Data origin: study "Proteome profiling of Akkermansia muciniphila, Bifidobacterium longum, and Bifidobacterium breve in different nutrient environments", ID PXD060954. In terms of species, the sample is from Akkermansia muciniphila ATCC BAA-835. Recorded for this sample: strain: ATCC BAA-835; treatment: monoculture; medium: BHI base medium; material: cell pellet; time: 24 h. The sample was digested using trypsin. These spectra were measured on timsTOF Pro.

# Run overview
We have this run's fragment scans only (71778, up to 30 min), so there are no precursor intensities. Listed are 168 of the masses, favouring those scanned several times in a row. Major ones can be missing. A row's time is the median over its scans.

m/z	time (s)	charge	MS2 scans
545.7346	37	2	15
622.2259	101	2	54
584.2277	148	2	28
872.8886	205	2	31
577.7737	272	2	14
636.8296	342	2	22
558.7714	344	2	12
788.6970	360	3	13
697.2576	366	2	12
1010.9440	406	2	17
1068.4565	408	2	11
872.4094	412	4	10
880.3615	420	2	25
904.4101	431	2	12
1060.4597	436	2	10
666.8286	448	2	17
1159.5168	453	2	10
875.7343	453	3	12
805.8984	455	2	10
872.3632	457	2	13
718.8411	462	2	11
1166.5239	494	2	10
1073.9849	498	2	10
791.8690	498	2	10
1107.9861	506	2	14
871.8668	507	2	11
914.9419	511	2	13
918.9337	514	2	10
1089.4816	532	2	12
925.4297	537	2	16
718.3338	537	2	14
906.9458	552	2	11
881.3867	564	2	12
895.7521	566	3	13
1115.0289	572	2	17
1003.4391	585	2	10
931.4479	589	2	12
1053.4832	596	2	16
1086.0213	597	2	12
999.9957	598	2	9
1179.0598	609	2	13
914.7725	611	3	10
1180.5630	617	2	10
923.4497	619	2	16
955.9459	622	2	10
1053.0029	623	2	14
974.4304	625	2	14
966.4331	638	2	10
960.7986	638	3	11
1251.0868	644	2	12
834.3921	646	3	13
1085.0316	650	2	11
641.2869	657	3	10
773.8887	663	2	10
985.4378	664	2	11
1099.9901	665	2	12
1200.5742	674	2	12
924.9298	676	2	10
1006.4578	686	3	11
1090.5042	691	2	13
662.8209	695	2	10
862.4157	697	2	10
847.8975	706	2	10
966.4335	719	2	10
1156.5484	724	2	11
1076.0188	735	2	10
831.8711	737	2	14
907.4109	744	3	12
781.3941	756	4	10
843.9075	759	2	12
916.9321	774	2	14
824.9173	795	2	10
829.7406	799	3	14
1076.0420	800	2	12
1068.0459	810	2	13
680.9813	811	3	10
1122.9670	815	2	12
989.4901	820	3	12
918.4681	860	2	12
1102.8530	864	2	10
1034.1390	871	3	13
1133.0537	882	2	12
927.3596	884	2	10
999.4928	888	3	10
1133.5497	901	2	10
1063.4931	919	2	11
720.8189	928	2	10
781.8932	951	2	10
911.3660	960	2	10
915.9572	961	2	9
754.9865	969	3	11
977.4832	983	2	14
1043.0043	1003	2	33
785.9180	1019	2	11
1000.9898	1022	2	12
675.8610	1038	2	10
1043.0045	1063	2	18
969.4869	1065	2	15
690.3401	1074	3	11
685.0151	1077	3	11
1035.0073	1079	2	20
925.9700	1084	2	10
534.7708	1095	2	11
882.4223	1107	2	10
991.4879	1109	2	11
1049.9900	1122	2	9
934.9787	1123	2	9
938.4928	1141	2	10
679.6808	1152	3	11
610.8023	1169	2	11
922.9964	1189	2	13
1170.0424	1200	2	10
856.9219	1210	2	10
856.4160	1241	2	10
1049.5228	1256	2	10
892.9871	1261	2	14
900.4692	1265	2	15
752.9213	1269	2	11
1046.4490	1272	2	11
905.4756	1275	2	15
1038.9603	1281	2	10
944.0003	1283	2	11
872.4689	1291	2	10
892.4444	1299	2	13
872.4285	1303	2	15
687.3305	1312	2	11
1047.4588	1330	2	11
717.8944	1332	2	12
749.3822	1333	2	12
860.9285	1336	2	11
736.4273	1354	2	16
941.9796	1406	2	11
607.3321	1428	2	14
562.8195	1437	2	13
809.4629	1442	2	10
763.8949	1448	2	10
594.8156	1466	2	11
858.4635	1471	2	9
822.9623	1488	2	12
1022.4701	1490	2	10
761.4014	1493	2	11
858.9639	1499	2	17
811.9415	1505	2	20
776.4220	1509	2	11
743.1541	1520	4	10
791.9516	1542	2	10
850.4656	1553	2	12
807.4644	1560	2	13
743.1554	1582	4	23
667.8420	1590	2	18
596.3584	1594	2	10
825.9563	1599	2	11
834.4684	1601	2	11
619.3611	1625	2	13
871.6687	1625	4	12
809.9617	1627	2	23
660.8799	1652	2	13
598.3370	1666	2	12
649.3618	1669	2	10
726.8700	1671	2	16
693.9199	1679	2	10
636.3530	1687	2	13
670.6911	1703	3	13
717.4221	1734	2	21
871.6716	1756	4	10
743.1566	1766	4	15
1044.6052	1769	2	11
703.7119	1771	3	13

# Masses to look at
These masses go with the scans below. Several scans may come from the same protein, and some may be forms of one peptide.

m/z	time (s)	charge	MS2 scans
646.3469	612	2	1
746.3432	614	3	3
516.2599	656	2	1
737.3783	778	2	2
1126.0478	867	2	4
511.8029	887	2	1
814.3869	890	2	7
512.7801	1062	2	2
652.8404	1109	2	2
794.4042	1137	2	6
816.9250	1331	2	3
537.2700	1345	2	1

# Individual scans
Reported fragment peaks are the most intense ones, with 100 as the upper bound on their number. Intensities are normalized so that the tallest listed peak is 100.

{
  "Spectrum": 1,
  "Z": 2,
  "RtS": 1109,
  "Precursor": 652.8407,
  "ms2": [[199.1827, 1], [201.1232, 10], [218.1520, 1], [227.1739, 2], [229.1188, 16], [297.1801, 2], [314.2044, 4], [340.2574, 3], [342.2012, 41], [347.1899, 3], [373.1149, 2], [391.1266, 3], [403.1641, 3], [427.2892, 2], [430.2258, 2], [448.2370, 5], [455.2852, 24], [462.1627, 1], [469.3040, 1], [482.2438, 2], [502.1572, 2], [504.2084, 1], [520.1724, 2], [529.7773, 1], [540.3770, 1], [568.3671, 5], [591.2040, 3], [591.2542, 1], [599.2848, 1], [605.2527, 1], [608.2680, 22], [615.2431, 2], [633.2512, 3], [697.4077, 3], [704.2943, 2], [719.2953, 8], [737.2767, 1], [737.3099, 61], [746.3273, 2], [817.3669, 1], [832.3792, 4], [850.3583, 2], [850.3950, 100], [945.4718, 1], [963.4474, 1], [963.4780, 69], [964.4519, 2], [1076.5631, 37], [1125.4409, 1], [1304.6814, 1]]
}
Fragment assignments: 218.1520 -> y2 +AK, 347.1899 -> y3 +E, 448.2370 -> y4 +T, 608.2680 -> y5 +C[+57.0215], 737.3099 -> y6 +E, 850.3950 -> y7 +L, 963.4780 -> y8 +I, 482.2438 -> y8²⁺, 1076.5631 -> y9 +I, 229.1188 -> b2 +DI, 342.2012 -> b3 +I, 455.2852 -> b4 +I, 568.3671 -> b5 +L, 697.4077 -> b6 +E, 430.2258 -> y4-H2O, 719.2953 -> y6-H2O, 832.3792 -> y7-H2O, 945.4718 -> y8-H2O, 529.7773 -> y9-H2O²⁺, 201.1232 -> a2, 314.2044 -> a3, 427.2892 -> a4, 540.3770 -> a5, 227.1739 -> internal II, 340.2574 -> internal III, 373.1149 -> internal EC[+57.0215]T-H2O, 391.1266 -> internal EC[+57.0215]T, 403.1641 -> internal LEC[+57.0215], 462.1627 -> internal C[+57.0215]TEA, 469.3040 -> internal IILE, 504.2084 -> internal LEC[+57.0215]T, 520.1724 -> internal EC[+57.0215]TE
Match: DIIILEC[+57.0215]TEAK (secure, 99%)
Source protein: Large ribosomal subunit protein bL33 (rpmG, B2ULP6)

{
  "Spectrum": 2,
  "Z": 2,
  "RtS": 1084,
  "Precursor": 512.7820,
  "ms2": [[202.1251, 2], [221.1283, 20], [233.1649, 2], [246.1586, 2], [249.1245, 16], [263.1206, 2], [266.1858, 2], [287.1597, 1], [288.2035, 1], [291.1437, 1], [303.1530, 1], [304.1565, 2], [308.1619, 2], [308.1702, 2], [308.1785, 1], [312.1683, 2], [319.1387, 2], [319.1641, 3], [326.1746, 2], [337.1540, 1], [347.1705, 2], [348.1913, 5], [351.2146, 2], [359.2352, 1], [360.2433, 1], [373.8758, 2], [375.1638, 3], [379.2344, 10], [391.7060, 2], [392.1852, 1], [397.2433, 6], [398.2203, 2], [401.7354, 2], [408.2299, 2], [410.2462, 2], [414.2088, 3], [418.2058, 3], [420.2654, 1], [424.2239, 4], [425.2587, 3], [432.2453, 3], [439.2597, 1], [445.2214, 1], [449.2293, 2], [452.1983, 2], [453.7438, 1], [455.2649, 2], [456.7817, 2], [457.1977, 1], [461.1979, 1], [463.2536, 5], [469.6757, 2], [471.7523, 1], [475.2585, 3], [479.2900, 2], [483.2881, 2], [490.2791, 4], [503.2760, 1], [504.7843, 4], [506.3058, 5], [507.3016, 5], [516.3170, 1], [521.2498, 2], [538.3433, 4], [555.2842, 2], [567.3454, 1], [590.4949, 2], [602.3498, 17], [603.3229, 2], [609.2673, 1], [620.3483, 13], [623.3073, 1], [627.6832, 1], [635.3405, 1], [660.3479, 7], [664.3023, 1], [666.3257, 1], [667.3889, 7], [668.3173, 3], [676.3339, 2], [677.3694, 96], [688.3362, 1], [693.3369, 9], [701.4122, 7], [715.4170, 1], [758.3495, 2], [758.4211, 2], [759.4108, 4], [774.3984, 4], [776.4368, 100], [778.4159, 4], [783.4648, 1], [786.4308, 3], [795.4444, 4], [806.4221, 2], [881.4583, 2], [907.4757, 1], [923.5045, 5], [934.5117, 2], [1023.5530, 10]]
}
Fragment assignments: 246.1586 -> y2 +AR, 359.2352 -> y3 +I, 506.3058 -> y4 +F, 620.3483 -> y5 +N, 677.3694 -> y6 +G, 776.4368 -> y7 +V, 923.5045 -> y8 +F, 249.1245 -> b2 +TF, 348.1913 -> b3 +V, 666.3257 -> b6 +GNF, 603.3229 -> y5-NH3, 660.3479 -> y6-NH3, 759.4108 -> y7-NH3, 453.7438 -> y8-NH3²⁺, 221.1283 -> a2, 319.1387 -> internal GNF, 418.2058 -> internal FVGN
Match: TFVGNFIAR (secure, 99%)
Source protein: DNA topoisomerase (ATP-hydrolyzing) (Amuc_1194, B2URD4)

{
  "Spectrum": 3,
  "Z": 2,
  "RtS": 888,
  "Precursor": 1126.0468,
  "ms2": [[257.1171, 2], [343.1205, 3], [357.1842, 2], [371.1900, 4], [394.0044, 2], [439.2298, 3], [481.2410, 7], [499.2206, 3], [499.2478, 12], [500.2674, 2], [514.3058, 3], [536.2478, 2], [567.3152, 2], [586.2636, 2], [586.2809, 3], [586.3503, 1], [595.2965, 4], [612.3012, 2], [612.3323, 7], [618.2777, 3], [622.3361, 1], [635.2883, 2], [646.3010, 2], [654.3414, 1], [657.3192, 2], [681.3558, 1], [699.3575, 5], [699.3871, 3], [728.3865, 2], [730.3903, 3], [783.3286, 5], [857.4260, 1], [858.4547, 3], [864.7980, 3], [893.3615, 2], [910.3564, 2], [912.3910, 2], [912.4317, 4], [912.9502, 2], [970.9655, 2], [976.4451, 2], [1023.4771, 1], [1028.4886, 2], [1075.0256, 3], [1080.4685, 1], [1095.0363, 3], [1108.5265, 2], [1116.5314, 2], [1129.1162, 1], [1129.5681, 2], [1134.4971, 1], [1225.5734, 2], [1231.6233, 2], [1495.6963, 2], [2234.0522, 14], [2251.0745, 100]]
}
Fragment assignments: -
Match: no reliable match

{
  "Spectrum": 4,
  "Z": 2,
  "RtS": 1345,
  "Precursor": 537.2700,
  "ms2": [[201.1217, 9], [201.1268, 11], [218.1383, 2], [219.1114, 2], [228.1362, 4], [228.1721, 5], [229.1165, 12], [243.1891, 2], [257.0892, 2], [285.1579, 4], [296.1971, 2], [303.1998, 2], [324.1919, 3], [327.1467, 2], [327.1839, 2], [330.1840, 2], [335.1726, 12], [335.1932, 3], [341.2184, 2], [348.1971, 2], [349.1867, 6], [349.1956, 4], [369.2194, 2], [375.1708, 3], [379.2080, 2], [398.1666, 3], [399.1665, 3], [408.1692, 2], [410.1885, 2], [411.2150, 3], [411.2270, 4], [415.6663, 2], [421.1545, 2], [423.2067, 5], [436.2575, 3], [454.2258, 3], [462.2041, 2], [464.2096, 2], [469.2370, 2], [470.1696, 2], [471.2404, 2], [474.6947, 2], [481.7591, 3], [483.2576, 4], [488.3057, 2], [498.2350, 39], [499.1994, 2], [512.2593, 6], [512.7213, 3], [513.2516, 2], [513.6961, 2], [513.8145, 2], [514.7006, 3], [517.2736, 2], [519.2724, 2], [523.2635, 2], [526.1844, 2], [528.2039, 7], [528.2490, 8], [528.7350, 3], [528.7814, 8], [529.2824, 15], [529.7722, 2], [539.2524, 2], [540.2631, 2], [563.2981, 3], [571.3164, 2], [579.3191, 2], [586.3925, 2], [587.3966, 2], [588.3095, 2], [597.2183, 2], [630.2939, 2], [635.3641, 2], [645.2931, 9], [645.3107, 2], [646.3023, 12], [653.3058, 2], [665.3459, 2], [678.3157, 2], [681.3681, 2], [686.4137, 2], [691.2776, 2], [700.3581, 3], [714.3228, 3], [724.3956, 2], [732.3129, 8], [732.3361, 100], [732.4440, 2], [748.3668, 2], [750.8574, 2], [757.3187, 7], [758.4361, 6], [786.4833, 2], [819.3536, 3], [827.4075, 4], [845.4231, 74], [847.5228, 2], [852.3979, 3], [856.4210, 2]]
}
Fragment assignments: 335.1726 -> y3 +MGK, 498.2350 -> y4 +Y, 645.3107 -> y5 +F, 732.3361 -> y6 +S, 845.4231 -> y7 +L, 423.2067 -> y7²⁺, 229.1165 -> b2 +DL, 714.3228 -> y6-H2O, 827.4075 -> y7-H2O, 471.2404 -> y8-NH3²⁺, 324.1919 -> b3-H2O, 411.2270 -> b4-H2O, 852.3979 -> b7-H2O, 201.1217 -> a2, 398.1666 -> internal SFY, 499.1994 -> internal FYMG
Match: DLLSFYMGK (secure, 99%)
Source protein: DNA topoisomerase (ATP-hydrolyzing) (Amuc_1194, B2URD4)

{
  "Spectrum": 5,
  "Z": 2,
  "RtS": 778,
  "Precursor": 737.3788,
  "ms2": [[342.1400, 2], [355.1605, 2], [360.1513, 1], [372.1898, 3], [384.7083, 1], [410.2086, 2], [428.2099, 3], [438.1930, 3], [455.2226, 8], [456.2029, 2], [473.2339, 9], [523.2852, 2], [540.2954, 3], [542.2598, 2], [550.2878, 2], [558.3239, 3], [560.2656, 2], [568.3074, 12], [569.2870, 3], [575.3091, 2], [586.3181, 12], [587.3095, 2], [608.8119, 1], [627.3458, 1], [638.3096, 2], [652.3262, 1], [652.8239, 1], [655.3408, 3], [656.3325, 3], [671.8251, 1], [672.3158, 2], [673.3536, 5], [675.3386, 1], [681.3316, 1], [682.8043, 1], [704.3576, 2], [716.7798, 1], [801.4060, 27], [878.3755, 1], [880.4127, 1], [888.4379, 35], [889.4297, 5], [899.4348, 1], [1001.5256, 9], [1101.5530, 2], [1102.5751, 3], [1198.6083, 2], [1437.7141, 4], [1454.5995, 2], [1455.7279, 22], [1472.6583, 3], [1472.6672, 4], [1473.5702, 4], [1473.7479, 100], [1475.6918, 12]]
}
Fragment assignments: 575.3091 -> y5, 704.3576 -> y6 +E, 801.4060 -> y7 +P, 888.4379 -> y8 +S, 1001.5256 -> y9 +I, 1102.5751 -> y10 +T, 608.8119 -> y11²⁺ +N, 652.3262 -> y12²⁺ +S, 372.1898 -> b4, 473.2339 -> b5 +T, 586.3181 -> b6 +I, 673.3536 -> b7 +S, 899.4348 -> b9 +PE, 1198.6083 -> y11-H2O, 671.8251 -> y13-H2O²⁺, 672.3158 -> y13-NH3²⁺, 355.1605 -> b4-NH3, 455.2226 -> b5-H2O, 456.2029 -> b5-NH3, 568.3074 -> b6-H2O, 569.2870 -> b6-NH3, 655.3408 -> b7-H2O, 656.3325 -> b7-NH3, 558.3239 -> a6, 1473.7479 -> p, 360.1513 -> internal GSNT, 652.8239 -> y12²⁺ isotope
Match: LGSNTISPEGETIR (secure, 99%)
Source protein: DNA topoisomerase (ATP-hydrolyzing) (Amuc_1194, B2URD4)

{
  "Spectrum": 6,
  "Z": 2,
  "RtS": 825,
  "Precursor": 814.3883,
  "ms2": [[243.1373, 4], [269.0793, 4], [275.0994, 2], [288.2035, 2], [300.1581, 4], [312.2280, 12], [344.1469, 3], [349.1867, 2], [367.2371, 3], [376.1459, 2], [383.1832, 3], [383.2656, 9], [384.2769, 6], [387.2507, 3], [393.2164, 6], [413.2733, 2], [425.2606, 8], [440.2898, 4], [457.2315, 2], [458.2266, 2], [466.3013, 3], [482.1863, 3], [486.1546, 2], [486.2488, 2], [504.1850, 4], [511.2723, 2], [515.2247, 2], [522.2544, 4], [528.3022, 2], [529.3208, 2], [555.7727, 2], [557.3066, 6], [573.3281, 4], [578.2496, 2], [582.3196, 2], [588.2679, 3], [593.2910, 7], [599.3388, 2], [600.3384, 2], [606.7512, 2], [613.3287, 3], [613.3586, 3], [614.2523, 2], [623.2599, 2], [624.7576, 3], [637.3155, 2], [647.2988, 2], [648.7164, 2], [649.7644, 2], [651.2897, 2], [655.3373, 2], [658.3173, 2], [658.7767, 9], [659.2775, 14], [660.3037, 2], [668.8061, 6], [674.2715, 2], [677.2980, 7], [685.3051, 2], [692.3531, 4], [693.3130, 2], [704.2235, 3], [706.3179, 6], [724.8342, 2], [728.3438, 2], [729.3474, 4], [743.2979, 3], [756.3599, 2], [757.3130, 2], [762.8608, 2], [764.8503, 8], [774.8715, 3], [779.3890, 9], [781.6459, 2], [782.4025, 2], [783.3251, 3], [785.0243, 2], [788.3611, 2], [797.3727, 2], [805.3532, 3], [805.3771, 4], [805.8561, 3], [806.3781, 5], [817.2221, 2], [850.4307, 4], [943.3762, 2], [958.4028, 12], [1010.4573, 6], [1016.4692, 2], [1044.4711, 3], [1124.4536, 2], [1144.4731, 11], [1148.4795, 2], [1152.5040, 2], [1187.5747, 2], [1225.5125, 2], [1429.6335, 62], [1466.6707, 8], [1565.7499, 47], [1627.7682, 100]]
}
Fragment assignments: 288.2035 -> y2 +IR, 425.2606 -> y3 +H, 613.3287 -> y5 +GM, 728.3438 -> y6 +D, 958.4028 -> y8 +DD, 515.2247 -> y9²⁺ +A, 1144.4731 -> y10 +D, 623.2599 -> y11²⁺ +T, 658.7767 -> y12²⁺ +A, 1429.6335 -> y13 +I, 764.8503 -> y14²⁺ +V, 312.2280 -> b3 +VVI, 383.2656 -> b4 +A, 599.3388 -> b6 +TD, 614.2523 -> y11-H2O²⁺, 649.7644 -> y12-H2O²⁺, 706.3179 -> y13-H2O²⁺, 466.3013 -> b5-H2O, 805.3771 -> p-H2O²⁺, 1627.7682 -> p, 659.2775 -> y12²⁺ isotope
Match: VVIATDADDDGMHIR (secure, 99%)
Source protein: DNA topoisomerase (ATP-hydrolyzing) (Amuc_1194, B2URD4)

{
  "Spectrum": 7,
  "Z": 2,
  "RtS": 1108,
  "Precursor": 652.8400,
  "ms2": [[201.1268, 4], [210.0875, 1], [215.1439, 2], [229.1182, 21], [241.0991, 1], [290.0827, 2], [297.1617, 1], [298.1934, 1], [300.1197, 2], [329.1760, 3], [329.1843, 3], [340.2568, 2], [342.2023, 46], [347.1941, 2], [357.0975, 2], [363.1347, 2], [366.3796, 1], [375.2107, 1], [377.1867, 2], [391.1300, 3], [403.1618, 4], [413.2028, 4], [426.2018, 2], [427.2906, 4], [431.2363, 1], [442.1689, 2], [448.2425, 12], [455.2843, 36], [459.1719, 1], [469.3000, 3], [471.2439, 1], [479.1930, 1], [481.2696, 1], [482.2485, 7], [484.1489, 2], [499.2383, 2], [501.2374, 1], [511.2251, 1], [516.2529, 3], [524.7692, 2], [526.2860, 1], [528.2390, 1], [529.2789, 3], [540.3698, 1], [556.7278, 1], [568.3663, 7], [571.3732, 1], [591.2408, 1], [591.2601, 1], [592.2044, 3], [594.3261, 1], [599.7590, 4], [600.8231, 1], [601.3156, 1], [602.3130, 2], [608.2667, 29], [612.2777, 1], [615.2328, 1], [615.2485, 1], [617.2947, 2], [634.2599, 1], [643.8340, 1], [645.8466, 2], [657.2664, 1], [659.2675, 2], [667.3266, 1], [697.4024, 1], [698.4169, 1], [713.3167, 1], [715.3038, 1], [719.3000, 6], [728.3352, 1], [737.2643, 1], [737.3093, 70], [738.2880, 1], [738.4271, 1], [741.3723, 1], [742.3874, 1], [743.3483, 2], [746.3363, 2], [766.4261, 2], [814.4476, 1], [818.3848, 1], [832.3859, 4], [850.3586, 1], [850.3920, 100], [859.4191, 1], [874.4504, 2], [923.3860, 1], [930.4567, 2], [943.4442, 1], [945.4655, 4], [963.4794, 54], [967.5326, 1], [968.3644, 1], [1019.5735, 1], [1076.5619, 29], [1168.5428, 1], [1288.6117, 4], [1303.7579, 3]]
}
The same precursor as scan 1 and at about the same time. Shared peaks include that scan's y3, y4, y5, y6, y7, y8, y8²⁺ and y9.
Fragment assignments: 347.1941 -> y3 +EAK, 448.2425 -> y4 +T, 608.2667 -> y5 +C[+57.0215], 737.3093 -> y6 +E, 850.3920 -> y7 +L, 963.4794 -> y8 +I, 482.2485 -> y8²⁺, 1076.5619 -> y9 +I, 229.1182 -> b2 +DI, 342.2023 -> b3 +I, 455.2843 -> b4 +I, 568.3663 -> b5 +L, 697.4024 -> b6 +E, 329.1843 -> y3-H2O, 591.2408 -> y5-NH3, 719.3000 -> y6-H2O, 832.3859 -> y7-H2O, 945.4655 -> y8-H2O, 201.1268 -> a2, 427.2906 -> a4, 540.3698 -> a5, 643.8340 -> p-H2O²⁺, 340.2568 -> internal III, 391.1300 -> internal EC[+57.0215]T, 403.1618 -> internal LEC[+57.0215], 469.3000 -> internal IILE
Match: DIIILEC[+57.0215]TEAK (secure, 99%)
Source protein: Large ribosomal subunit protein bL33 (rpmG, B2ULP6)

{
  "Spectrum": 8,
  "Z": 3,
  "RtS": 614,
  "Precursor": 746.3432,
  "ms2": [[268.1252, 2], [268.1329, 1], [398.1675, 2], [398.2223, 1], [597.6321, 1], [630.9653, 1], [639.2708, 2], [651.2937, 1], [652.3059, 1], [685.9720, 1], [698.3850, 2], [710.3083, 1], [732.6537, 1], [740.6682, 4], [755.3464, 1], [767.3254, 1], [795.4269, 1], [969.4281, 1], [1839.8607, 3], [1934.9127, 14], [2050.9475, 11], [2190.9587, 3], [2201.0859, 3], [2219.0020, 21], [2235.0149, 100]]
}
Fragment assignments: -
Match: unknown

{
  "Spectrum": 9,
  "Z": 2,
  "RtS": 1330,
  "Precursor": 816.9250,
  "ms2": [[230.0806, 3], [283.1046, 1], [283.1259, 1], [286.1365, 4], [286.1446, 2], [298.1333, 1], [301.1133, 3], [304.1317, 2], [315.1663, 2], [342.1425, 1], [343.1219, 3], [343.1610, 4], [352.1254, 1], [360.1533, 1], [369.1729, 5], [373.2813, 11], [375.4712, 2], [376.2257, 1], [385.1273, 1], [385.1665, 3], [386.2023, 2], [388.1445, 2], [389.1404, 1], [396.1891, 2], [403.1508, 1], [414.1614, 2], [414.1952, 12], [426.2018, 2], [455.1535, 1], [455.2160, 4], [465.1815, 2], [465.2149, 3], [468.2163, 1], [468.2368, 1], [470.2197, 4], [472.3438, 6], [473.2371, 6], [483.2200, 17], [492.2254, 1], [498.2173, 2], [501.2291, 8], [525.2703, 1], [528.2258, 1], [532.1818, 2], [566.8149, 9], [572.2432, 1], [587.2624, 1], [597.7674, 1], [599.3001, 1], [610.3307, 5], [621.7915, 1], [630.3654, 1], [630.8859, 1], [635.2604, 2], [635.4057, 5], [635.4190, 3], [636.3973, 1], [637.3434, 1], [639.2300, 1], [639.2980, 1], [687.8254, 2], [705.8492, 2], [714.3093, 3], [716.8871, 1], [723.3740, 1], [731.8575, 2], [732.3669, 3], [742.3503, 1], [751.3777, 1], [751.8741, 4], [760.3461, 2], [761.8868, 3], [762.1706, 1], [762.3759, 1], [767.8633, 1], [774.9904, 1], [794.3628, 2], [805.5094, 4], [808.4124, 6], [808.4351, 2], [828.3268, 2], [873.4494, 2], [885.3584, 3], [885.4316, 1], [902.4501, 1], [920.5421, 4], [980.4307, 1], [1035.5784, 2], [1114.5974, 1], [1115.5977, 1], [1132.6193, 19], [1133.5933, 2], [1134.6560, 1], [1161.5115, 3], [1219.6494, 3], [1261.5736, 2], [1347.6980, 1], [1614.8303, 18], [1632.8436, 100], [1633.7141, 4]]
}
Fragment assignments: 373.2813 -> y3 +LLK, 472.3438 -> y4 +V, 635.4190 -> y5 +Y, 805.5094 -> y7 +GI, 920.5421 -> y8 +D, 1035.5784 -> y9 +D, 1132.6193 -> y10 +P, 566.8149 -> y10²⁺, 1219.6494 -> y11 +S, 610.3307 -> y11²⁺, 1347.6980 -> y13 +GA, 286.1365 -> b3 +LGD, 343.1610 -> b4 +G, 414.1952 -> b5 +A, 501.2291 -> b6 +S, 828.3268 -> b9 +PDD, 885.3584 -> b10 +G, 1161.5115 -> b12 +IY, 1114.5974 -> y10-H2O, 1115.5977 -> y10-NH3, 637.3434 -> y12-NH3²⁺, 723.3740 -> y14-NH3²⁺, 751.3777 -> y15-H2O²⁺, 751.8741 -> y15-NH3²⁺, 396.1891 -> b5-H2O, 483.2200 -> b6-H2O, 980.4307 -> b11-H2O, 315.1663 -> a4, 386.2023 -> a5, 473.2371 -> a6, 808.4124 -> p-NH3²⁺, 1632.8436 -> p, 301.1133 -> internal GDGA, 498.2173 -> internal PDDGI
Match: LGDGASPDDGIYVLLK (secure, 99%)
Source protein: DNA topoisomerase (ATP-hydrolyzing) (Amuc_1194, B2URD4)

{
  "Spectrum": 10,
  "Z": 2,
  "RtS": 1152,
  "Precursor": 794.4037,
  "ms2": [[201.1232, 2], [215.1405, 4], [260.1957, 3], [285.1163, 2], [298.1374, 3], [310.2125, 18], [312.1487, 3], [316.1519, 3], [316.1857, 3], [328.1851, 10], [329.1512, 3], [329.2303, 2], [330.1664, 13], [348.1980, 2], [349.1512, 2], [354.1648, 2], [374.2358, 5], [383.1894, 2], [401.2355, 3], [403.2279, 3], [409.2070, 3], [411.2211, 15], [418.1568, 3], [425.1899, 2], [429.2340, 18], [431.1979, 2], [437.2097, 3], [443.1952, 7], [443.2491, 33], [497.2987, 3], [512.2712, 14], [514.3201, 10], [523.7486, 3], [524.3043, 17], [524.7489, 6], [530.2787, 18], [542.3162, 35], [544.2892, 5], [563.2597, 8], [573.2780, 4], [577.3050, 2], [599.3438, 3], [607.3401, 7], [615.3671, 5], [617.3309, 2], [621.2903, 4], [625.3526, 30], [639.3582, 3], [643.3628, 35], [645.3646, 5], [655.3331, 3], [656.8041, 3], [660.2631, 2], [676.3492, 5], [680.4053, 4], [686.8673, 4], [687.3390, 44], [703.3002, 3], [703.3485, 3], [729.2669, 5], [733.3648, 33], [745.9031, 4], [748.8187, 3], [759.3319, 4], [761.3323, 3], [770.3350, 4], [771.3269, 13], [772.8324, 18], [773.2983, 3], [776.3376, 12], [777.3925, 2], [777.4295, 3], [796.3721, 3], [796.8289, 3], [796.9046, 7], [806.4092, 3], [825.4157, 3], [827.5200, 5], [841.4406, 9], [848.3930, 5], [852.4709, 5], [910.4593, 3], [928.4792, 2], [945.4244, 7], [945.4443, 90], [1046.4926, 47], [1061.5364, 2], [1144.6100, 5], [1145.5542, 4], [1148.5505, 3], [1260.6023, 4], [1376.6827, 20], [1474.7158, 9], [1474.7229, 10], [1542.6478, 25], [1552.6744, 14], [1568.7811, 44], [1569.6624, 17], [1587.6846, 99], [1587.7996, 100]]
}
Fragment assignments: 403.2279 -> y3 +EVR, 563.2597 -> y4 +C[+57.0215], 676.3492 -> y5 +L, 733.3648 -> y6 +G, 848.3930 -> y7 +D, 945.4443 -> y8 +P, 1046.4926 -> y9 +T, 523.7486 -> y9²⁺, 1145.5542 -> y10 +V, 573.2780 -> y10²⁺, 1260.6023 -> y11 +D, 687.3390 -> y12²⁺ +I, 1474.7229 -> y13 +T, 215.1405 -> b2 +IT, 443.2491 -> b4 +ID, 542.3162 -> b5 +V, 643.3628 -> b6 +T, 310.2125 -> b3-H2O, 524.3043 -> b5-H2O, 625.3526 -> b6-H2O, 514.3201 -> a5, 615.3671 -> a6, 1587.7996 -> p, 298.1374 -> internal DVT-H2O, 316.1519 -> internal DVT, 328.1851 -> internal IDV, 330.1664 -> internal TID, 383.1894 -> internal PDGL, 429.2340 -> internal TIDV
Match: ITIDVTPDGLC[+57.0215]EVR (secure, 99%)
Source protein: DNA topoisomerase (ATP-hydrolyzing) (Amuc_1194, B2URD4)

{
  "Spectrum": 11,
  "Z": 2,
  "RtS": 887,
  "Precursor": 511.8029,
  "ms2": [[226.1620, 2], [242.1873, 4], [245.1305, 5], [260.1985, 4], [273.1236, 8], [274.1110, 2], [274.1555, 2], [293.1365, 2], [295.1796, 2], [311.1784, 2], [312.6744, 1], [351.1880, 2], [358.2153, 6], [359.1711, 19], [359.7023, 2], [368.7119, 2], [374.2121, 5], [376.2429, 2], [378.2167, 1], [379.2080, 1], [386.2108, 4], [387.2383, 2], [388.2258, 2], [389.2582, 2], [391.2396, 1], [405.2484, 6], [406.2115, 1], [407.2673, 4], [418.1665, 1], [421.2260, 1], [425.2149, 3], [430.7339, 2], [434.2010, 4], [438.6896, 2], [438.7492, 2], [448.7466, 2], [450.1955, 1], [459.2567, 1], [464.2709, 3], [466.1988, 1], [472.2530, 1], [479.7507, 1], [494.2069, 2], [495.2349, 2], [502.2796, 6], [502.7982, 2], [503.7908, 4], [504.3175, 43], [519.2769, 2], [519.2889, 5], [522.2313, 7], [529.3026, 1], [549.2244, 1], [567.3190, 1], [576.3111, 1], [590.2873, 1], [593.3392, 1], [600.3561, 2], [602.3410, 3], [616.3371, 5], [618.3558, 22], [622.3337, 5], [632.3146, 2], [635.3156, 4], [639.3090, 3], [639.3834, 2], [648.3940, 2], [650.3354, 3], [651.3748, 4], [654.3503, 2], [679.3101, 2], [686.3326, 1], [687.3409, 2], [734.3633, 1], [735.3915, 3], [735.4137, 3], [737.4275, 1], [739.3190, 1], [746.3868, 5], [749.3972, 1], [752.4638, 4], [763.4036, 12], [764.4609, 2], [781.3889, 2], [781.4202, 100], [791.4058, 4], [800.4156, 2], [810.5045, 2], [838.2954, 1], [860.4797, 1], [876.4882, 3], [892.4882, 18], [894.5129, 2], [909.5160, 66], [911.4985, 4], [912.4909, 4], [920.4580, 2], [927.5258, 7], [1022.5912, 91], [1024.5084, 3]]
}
Fragment assignments: 260.1985 -> y2 +LK, 407.2673 -> y3 +F, 504.3175 -> y4 +P, 618.3558 -> y5 +N, 781.4202 -> y6 +Y, 909.5160 -> y7 +K, 242.1873 -> b2 +IK, 405.2484 -> b3 +Y, 519.2889 -> b4 +N, 616.3371 -> b5 +P, 763.4036 -> b6 +F, 876.4882 -> b7 +L, 438.7492 -> b7²⁺, 892.4882 -> y7-NH3, 387.2383 -> b3-H2O, 388.2258 -> b3-NH3, 746.3868 -> b6-NH3, 735.4137 -> a6, 502.7982 -> p-H2O²⁺, 1022.5912 -> p, 359.1711 -> internal NPF, 472.2530 -> internal NPFL, 522.2313 -> internal YNPF
Match: IKYNPFLK (secure, 99%)
Source protein: Large ribosomal subunit protein bL33 (rpmG, B2ULP6)

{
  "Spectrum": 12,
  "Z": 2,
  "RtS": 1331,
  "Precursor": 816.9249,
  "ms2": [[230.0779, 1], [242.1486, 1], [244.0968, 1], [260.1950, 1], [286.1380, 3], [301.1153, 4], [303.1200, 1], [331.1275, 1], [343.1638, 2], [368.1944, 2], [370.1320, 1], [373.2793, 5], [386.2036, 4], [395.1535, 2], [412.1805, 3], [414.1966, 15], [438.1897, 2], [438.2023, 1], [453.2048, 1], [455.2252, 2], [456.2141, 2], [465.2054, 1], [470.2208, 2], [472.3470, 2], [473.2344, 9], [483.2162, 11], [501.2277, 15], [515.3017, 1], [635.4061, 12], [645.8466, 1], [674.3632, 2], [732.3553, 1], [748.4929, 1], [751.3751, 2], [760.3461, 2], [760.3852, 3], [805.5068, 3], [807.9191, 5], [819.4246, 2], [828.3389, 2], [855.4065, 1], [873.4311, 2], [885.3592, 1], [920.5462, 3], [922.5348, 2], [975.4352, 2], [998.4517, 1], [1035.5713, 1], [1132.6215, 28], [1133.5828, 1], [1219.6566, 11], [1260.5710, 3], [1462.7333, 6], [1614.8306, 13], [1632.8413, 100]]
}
The same precursor as scan 9 and at about the same time. Shared peaks include scan 9's y3, y4, y5, y7, y8, y9, y10 and y11.
Fragment assignments: 260.1950 -> y2 +LK, 373.2793 -> y3 +L, 472.3470 -> y4 +V, 635.4061 -> y5 +Y, 748.4929 -> y6 +I, 805.5068 -> y7 +G, 920.5462 -> y8 +D, 1035.5713 -> y9 +D, 1132.6215 -> y10 +P, 1219.6566 -> y11 +S, 645.8466 -> y12²⁺ +A, 674.3632 -> y13²⁺ +G, 1462.7333 -> y14 +D, 760.3852 -> y15²⁺ +G, 286.1380 -> b3 +LGD, 343.1638 -> b4 +G, 414.1966 -> b5 +A, 501.2277 -> b6 +S, 828.3389 -> b9 +PDD, 885.3592 -> b10 +G, 998.4517 -> b11 +I, 1260.5710 -> b13 +YV, 751.3751 -> y15-H2O²⁺, 483.2162 -> b6-H2O, 386.2036 -> a5, 473.2344 -> a6, 807.9191 -> p-H2O²⁺, 1632.8413 -> p, 230.0779 -> internal GDG, 301.1153 -> internal GDGA
Match: LGDGASPDDGIYVLLK (secure, 99%)
Source protein: DNA topoisomerase (ATP-hydrolyzing) (Amuc_1194, B2URD4)

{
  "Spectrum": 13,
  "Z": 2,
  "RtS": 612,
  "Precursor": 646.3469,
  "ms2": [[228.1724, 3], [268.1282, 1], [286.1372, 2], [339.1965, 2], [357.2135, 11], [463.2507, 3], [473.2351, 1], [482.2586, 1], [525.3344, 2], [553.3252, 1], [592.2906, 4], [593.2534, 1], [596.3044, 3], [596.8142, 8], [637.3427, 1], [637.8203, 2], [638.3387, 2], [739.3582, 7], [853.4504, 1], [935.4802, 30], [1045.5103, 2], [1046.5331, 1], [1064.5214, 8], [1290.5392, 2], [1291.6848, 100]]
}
Fragment assignments: 463.2507 -> y4, 592.2906 -> y5 +E, 739.3582 -> y6 +F, 935.4802 -> y8 +PV, 1064.5214 -> y9 +E, 596.8142 -> y10²⁺ +K, 228.1724 -> b2 +VK, 357.2135 -> b3 +E, 553.3252 -> b5 +PV, 339.1965 -> b3-H2O, 525.3344 -> a5, 637.3427 -> p-H2O²⁺, 1291.6848 -> p, 473.2351 -> internal EPVF
Match: VKEPVFESQTK (secure, 99%)
Source protein: DNA topoisomerase (ATP-hydrolyzing) (Amuc_1194, B2URD4)

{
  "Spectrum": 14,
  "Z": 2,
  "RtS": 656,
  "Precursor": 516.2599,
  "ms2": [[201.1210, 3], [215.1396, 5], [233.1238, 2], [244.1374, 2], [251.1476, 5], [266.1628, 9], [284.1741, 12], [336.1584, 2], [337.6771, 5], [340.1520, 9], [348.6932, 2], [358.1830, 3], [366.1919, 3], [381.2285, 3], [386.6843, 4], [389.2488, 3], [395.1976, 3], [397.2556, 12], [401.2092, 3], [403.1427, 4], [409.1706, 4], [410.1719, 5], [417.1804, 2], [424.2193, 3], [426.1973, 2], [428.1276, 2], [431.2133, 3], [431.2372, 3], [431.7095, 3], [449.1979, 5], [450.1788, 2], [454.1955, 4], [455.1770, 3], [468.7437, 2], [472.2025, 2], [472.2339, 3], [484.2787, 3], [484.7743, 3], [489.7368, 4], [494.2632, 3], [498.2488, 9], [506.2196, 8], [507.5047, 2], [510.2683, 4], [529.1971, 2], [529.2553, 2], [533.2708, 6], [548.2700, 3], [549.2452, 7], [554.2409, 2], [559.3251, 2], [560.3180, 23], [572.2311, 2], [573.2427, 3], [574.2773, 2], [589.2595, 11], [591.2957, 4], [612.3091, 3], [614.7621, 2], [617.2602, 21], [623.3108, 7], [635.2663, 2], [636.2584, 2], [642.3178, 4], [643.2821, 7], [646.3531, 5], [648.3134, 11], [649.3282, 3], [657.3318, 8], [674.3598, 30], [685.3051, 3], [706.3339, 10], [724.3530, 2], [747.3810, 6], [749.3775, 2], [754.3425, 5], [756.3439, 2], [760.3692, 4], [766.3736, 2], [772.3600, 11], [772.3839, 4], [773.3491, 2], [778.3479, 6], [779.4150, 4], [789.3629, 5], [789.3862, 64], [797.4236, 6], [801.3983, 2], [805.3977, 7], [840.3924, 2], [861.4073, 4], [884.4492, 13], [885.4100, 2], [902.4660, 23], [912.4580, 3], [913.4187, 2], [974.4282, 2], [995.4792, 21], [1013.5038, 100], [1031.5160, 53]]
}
Fragment assignments: 284.1741 -> y2 +HK, 397.2556 -> y3 +L, 560.3180 -> y4 +Y, 674.3598 -> y5 +N, 789.3862 -> y6 +D, 395.1976 -> y6²⁺, 902.4660 -> y7 +L, 472.2025 -> b4, 635.2663 -> b5 +Y, 885.4100 -> b7 +LH, 266.1628 -> y2-H2O, 657.3318 -> y5-NH3, 772.3600 -> y6-NH3, 386.6843 -> y6-NH3²⁺, 340.1520 -> b3-H2O, 454.1955 -> b4-H2O, 455.1770 -> b4-NH3, 617.2602 -> b5-H2O, 215.1396 -> a2, 1031.5160 -> p
Match: ELDNYLHK (secure, 99%)
Source protein: DNA topoisomerase (ATP-hydrolyzing) (Amuc_1194, B2URD4)

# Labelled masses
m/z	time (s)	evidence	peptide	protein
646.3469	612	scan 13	VKEPVFESQTK	DNA topoisomerase (ATP-hydrolyzing) (B2URD4)
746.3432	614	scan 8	unknown	-
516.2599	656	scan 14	ELDNYLHK	DNA topoisomerase (ATP-hydrolyzing) (B2URD4)
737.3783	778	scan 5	LGSNTISPEGETIR	DNA topoisomerase (ATP-hydrolyzing) (B2URD4)
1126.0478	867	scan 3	unknown	-
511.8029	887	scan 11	IKYNPFLK	rpmG
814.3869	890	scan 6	VVIATDADDDGMHIR	DNA topoisomerase (ATP-hydrolyzing) (B2URD4)
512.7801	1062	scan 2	TFVGNFIAR	DNA topoisomerase (ATP-hydrolyzing) (B2URD4)
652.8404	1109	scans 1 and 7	DIIILEC[+57.0215]TEAK	rpmG
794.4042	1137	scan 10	ITIDVTPDGLC[+57.0215]EVR	DNA topoisomerase (ATP-hydrolyzing) (B2URD4)
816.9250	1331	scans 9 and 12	LGDGASPDDGIYVLLK	DNA topoisomerase (ATP-hydrolyzing) (B2URD4)
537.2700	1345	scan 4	DLLSFYMGK	DNA topoisomerase (ATP-hydrolyzing) (B2URD4)

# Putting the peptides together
- Scans 1, 7 and 11: 2 peptides of Large ribosomal subunit protein bL33 (rpmG, B2ULP6). These scans cover residues 4-14 and 41-48 of its 57 residues.
- Scans 2, 4, 5, 6, 9, 10, 12, 13 and 14: 8 peptides of DNA topoisomerase (ATP-hydrolyzing) (Amuc_1194, B2URD4). These scans cover residues 28-43, 61-74, 301-311, 314-344, 474-488 and 583-591 of its 613 residues.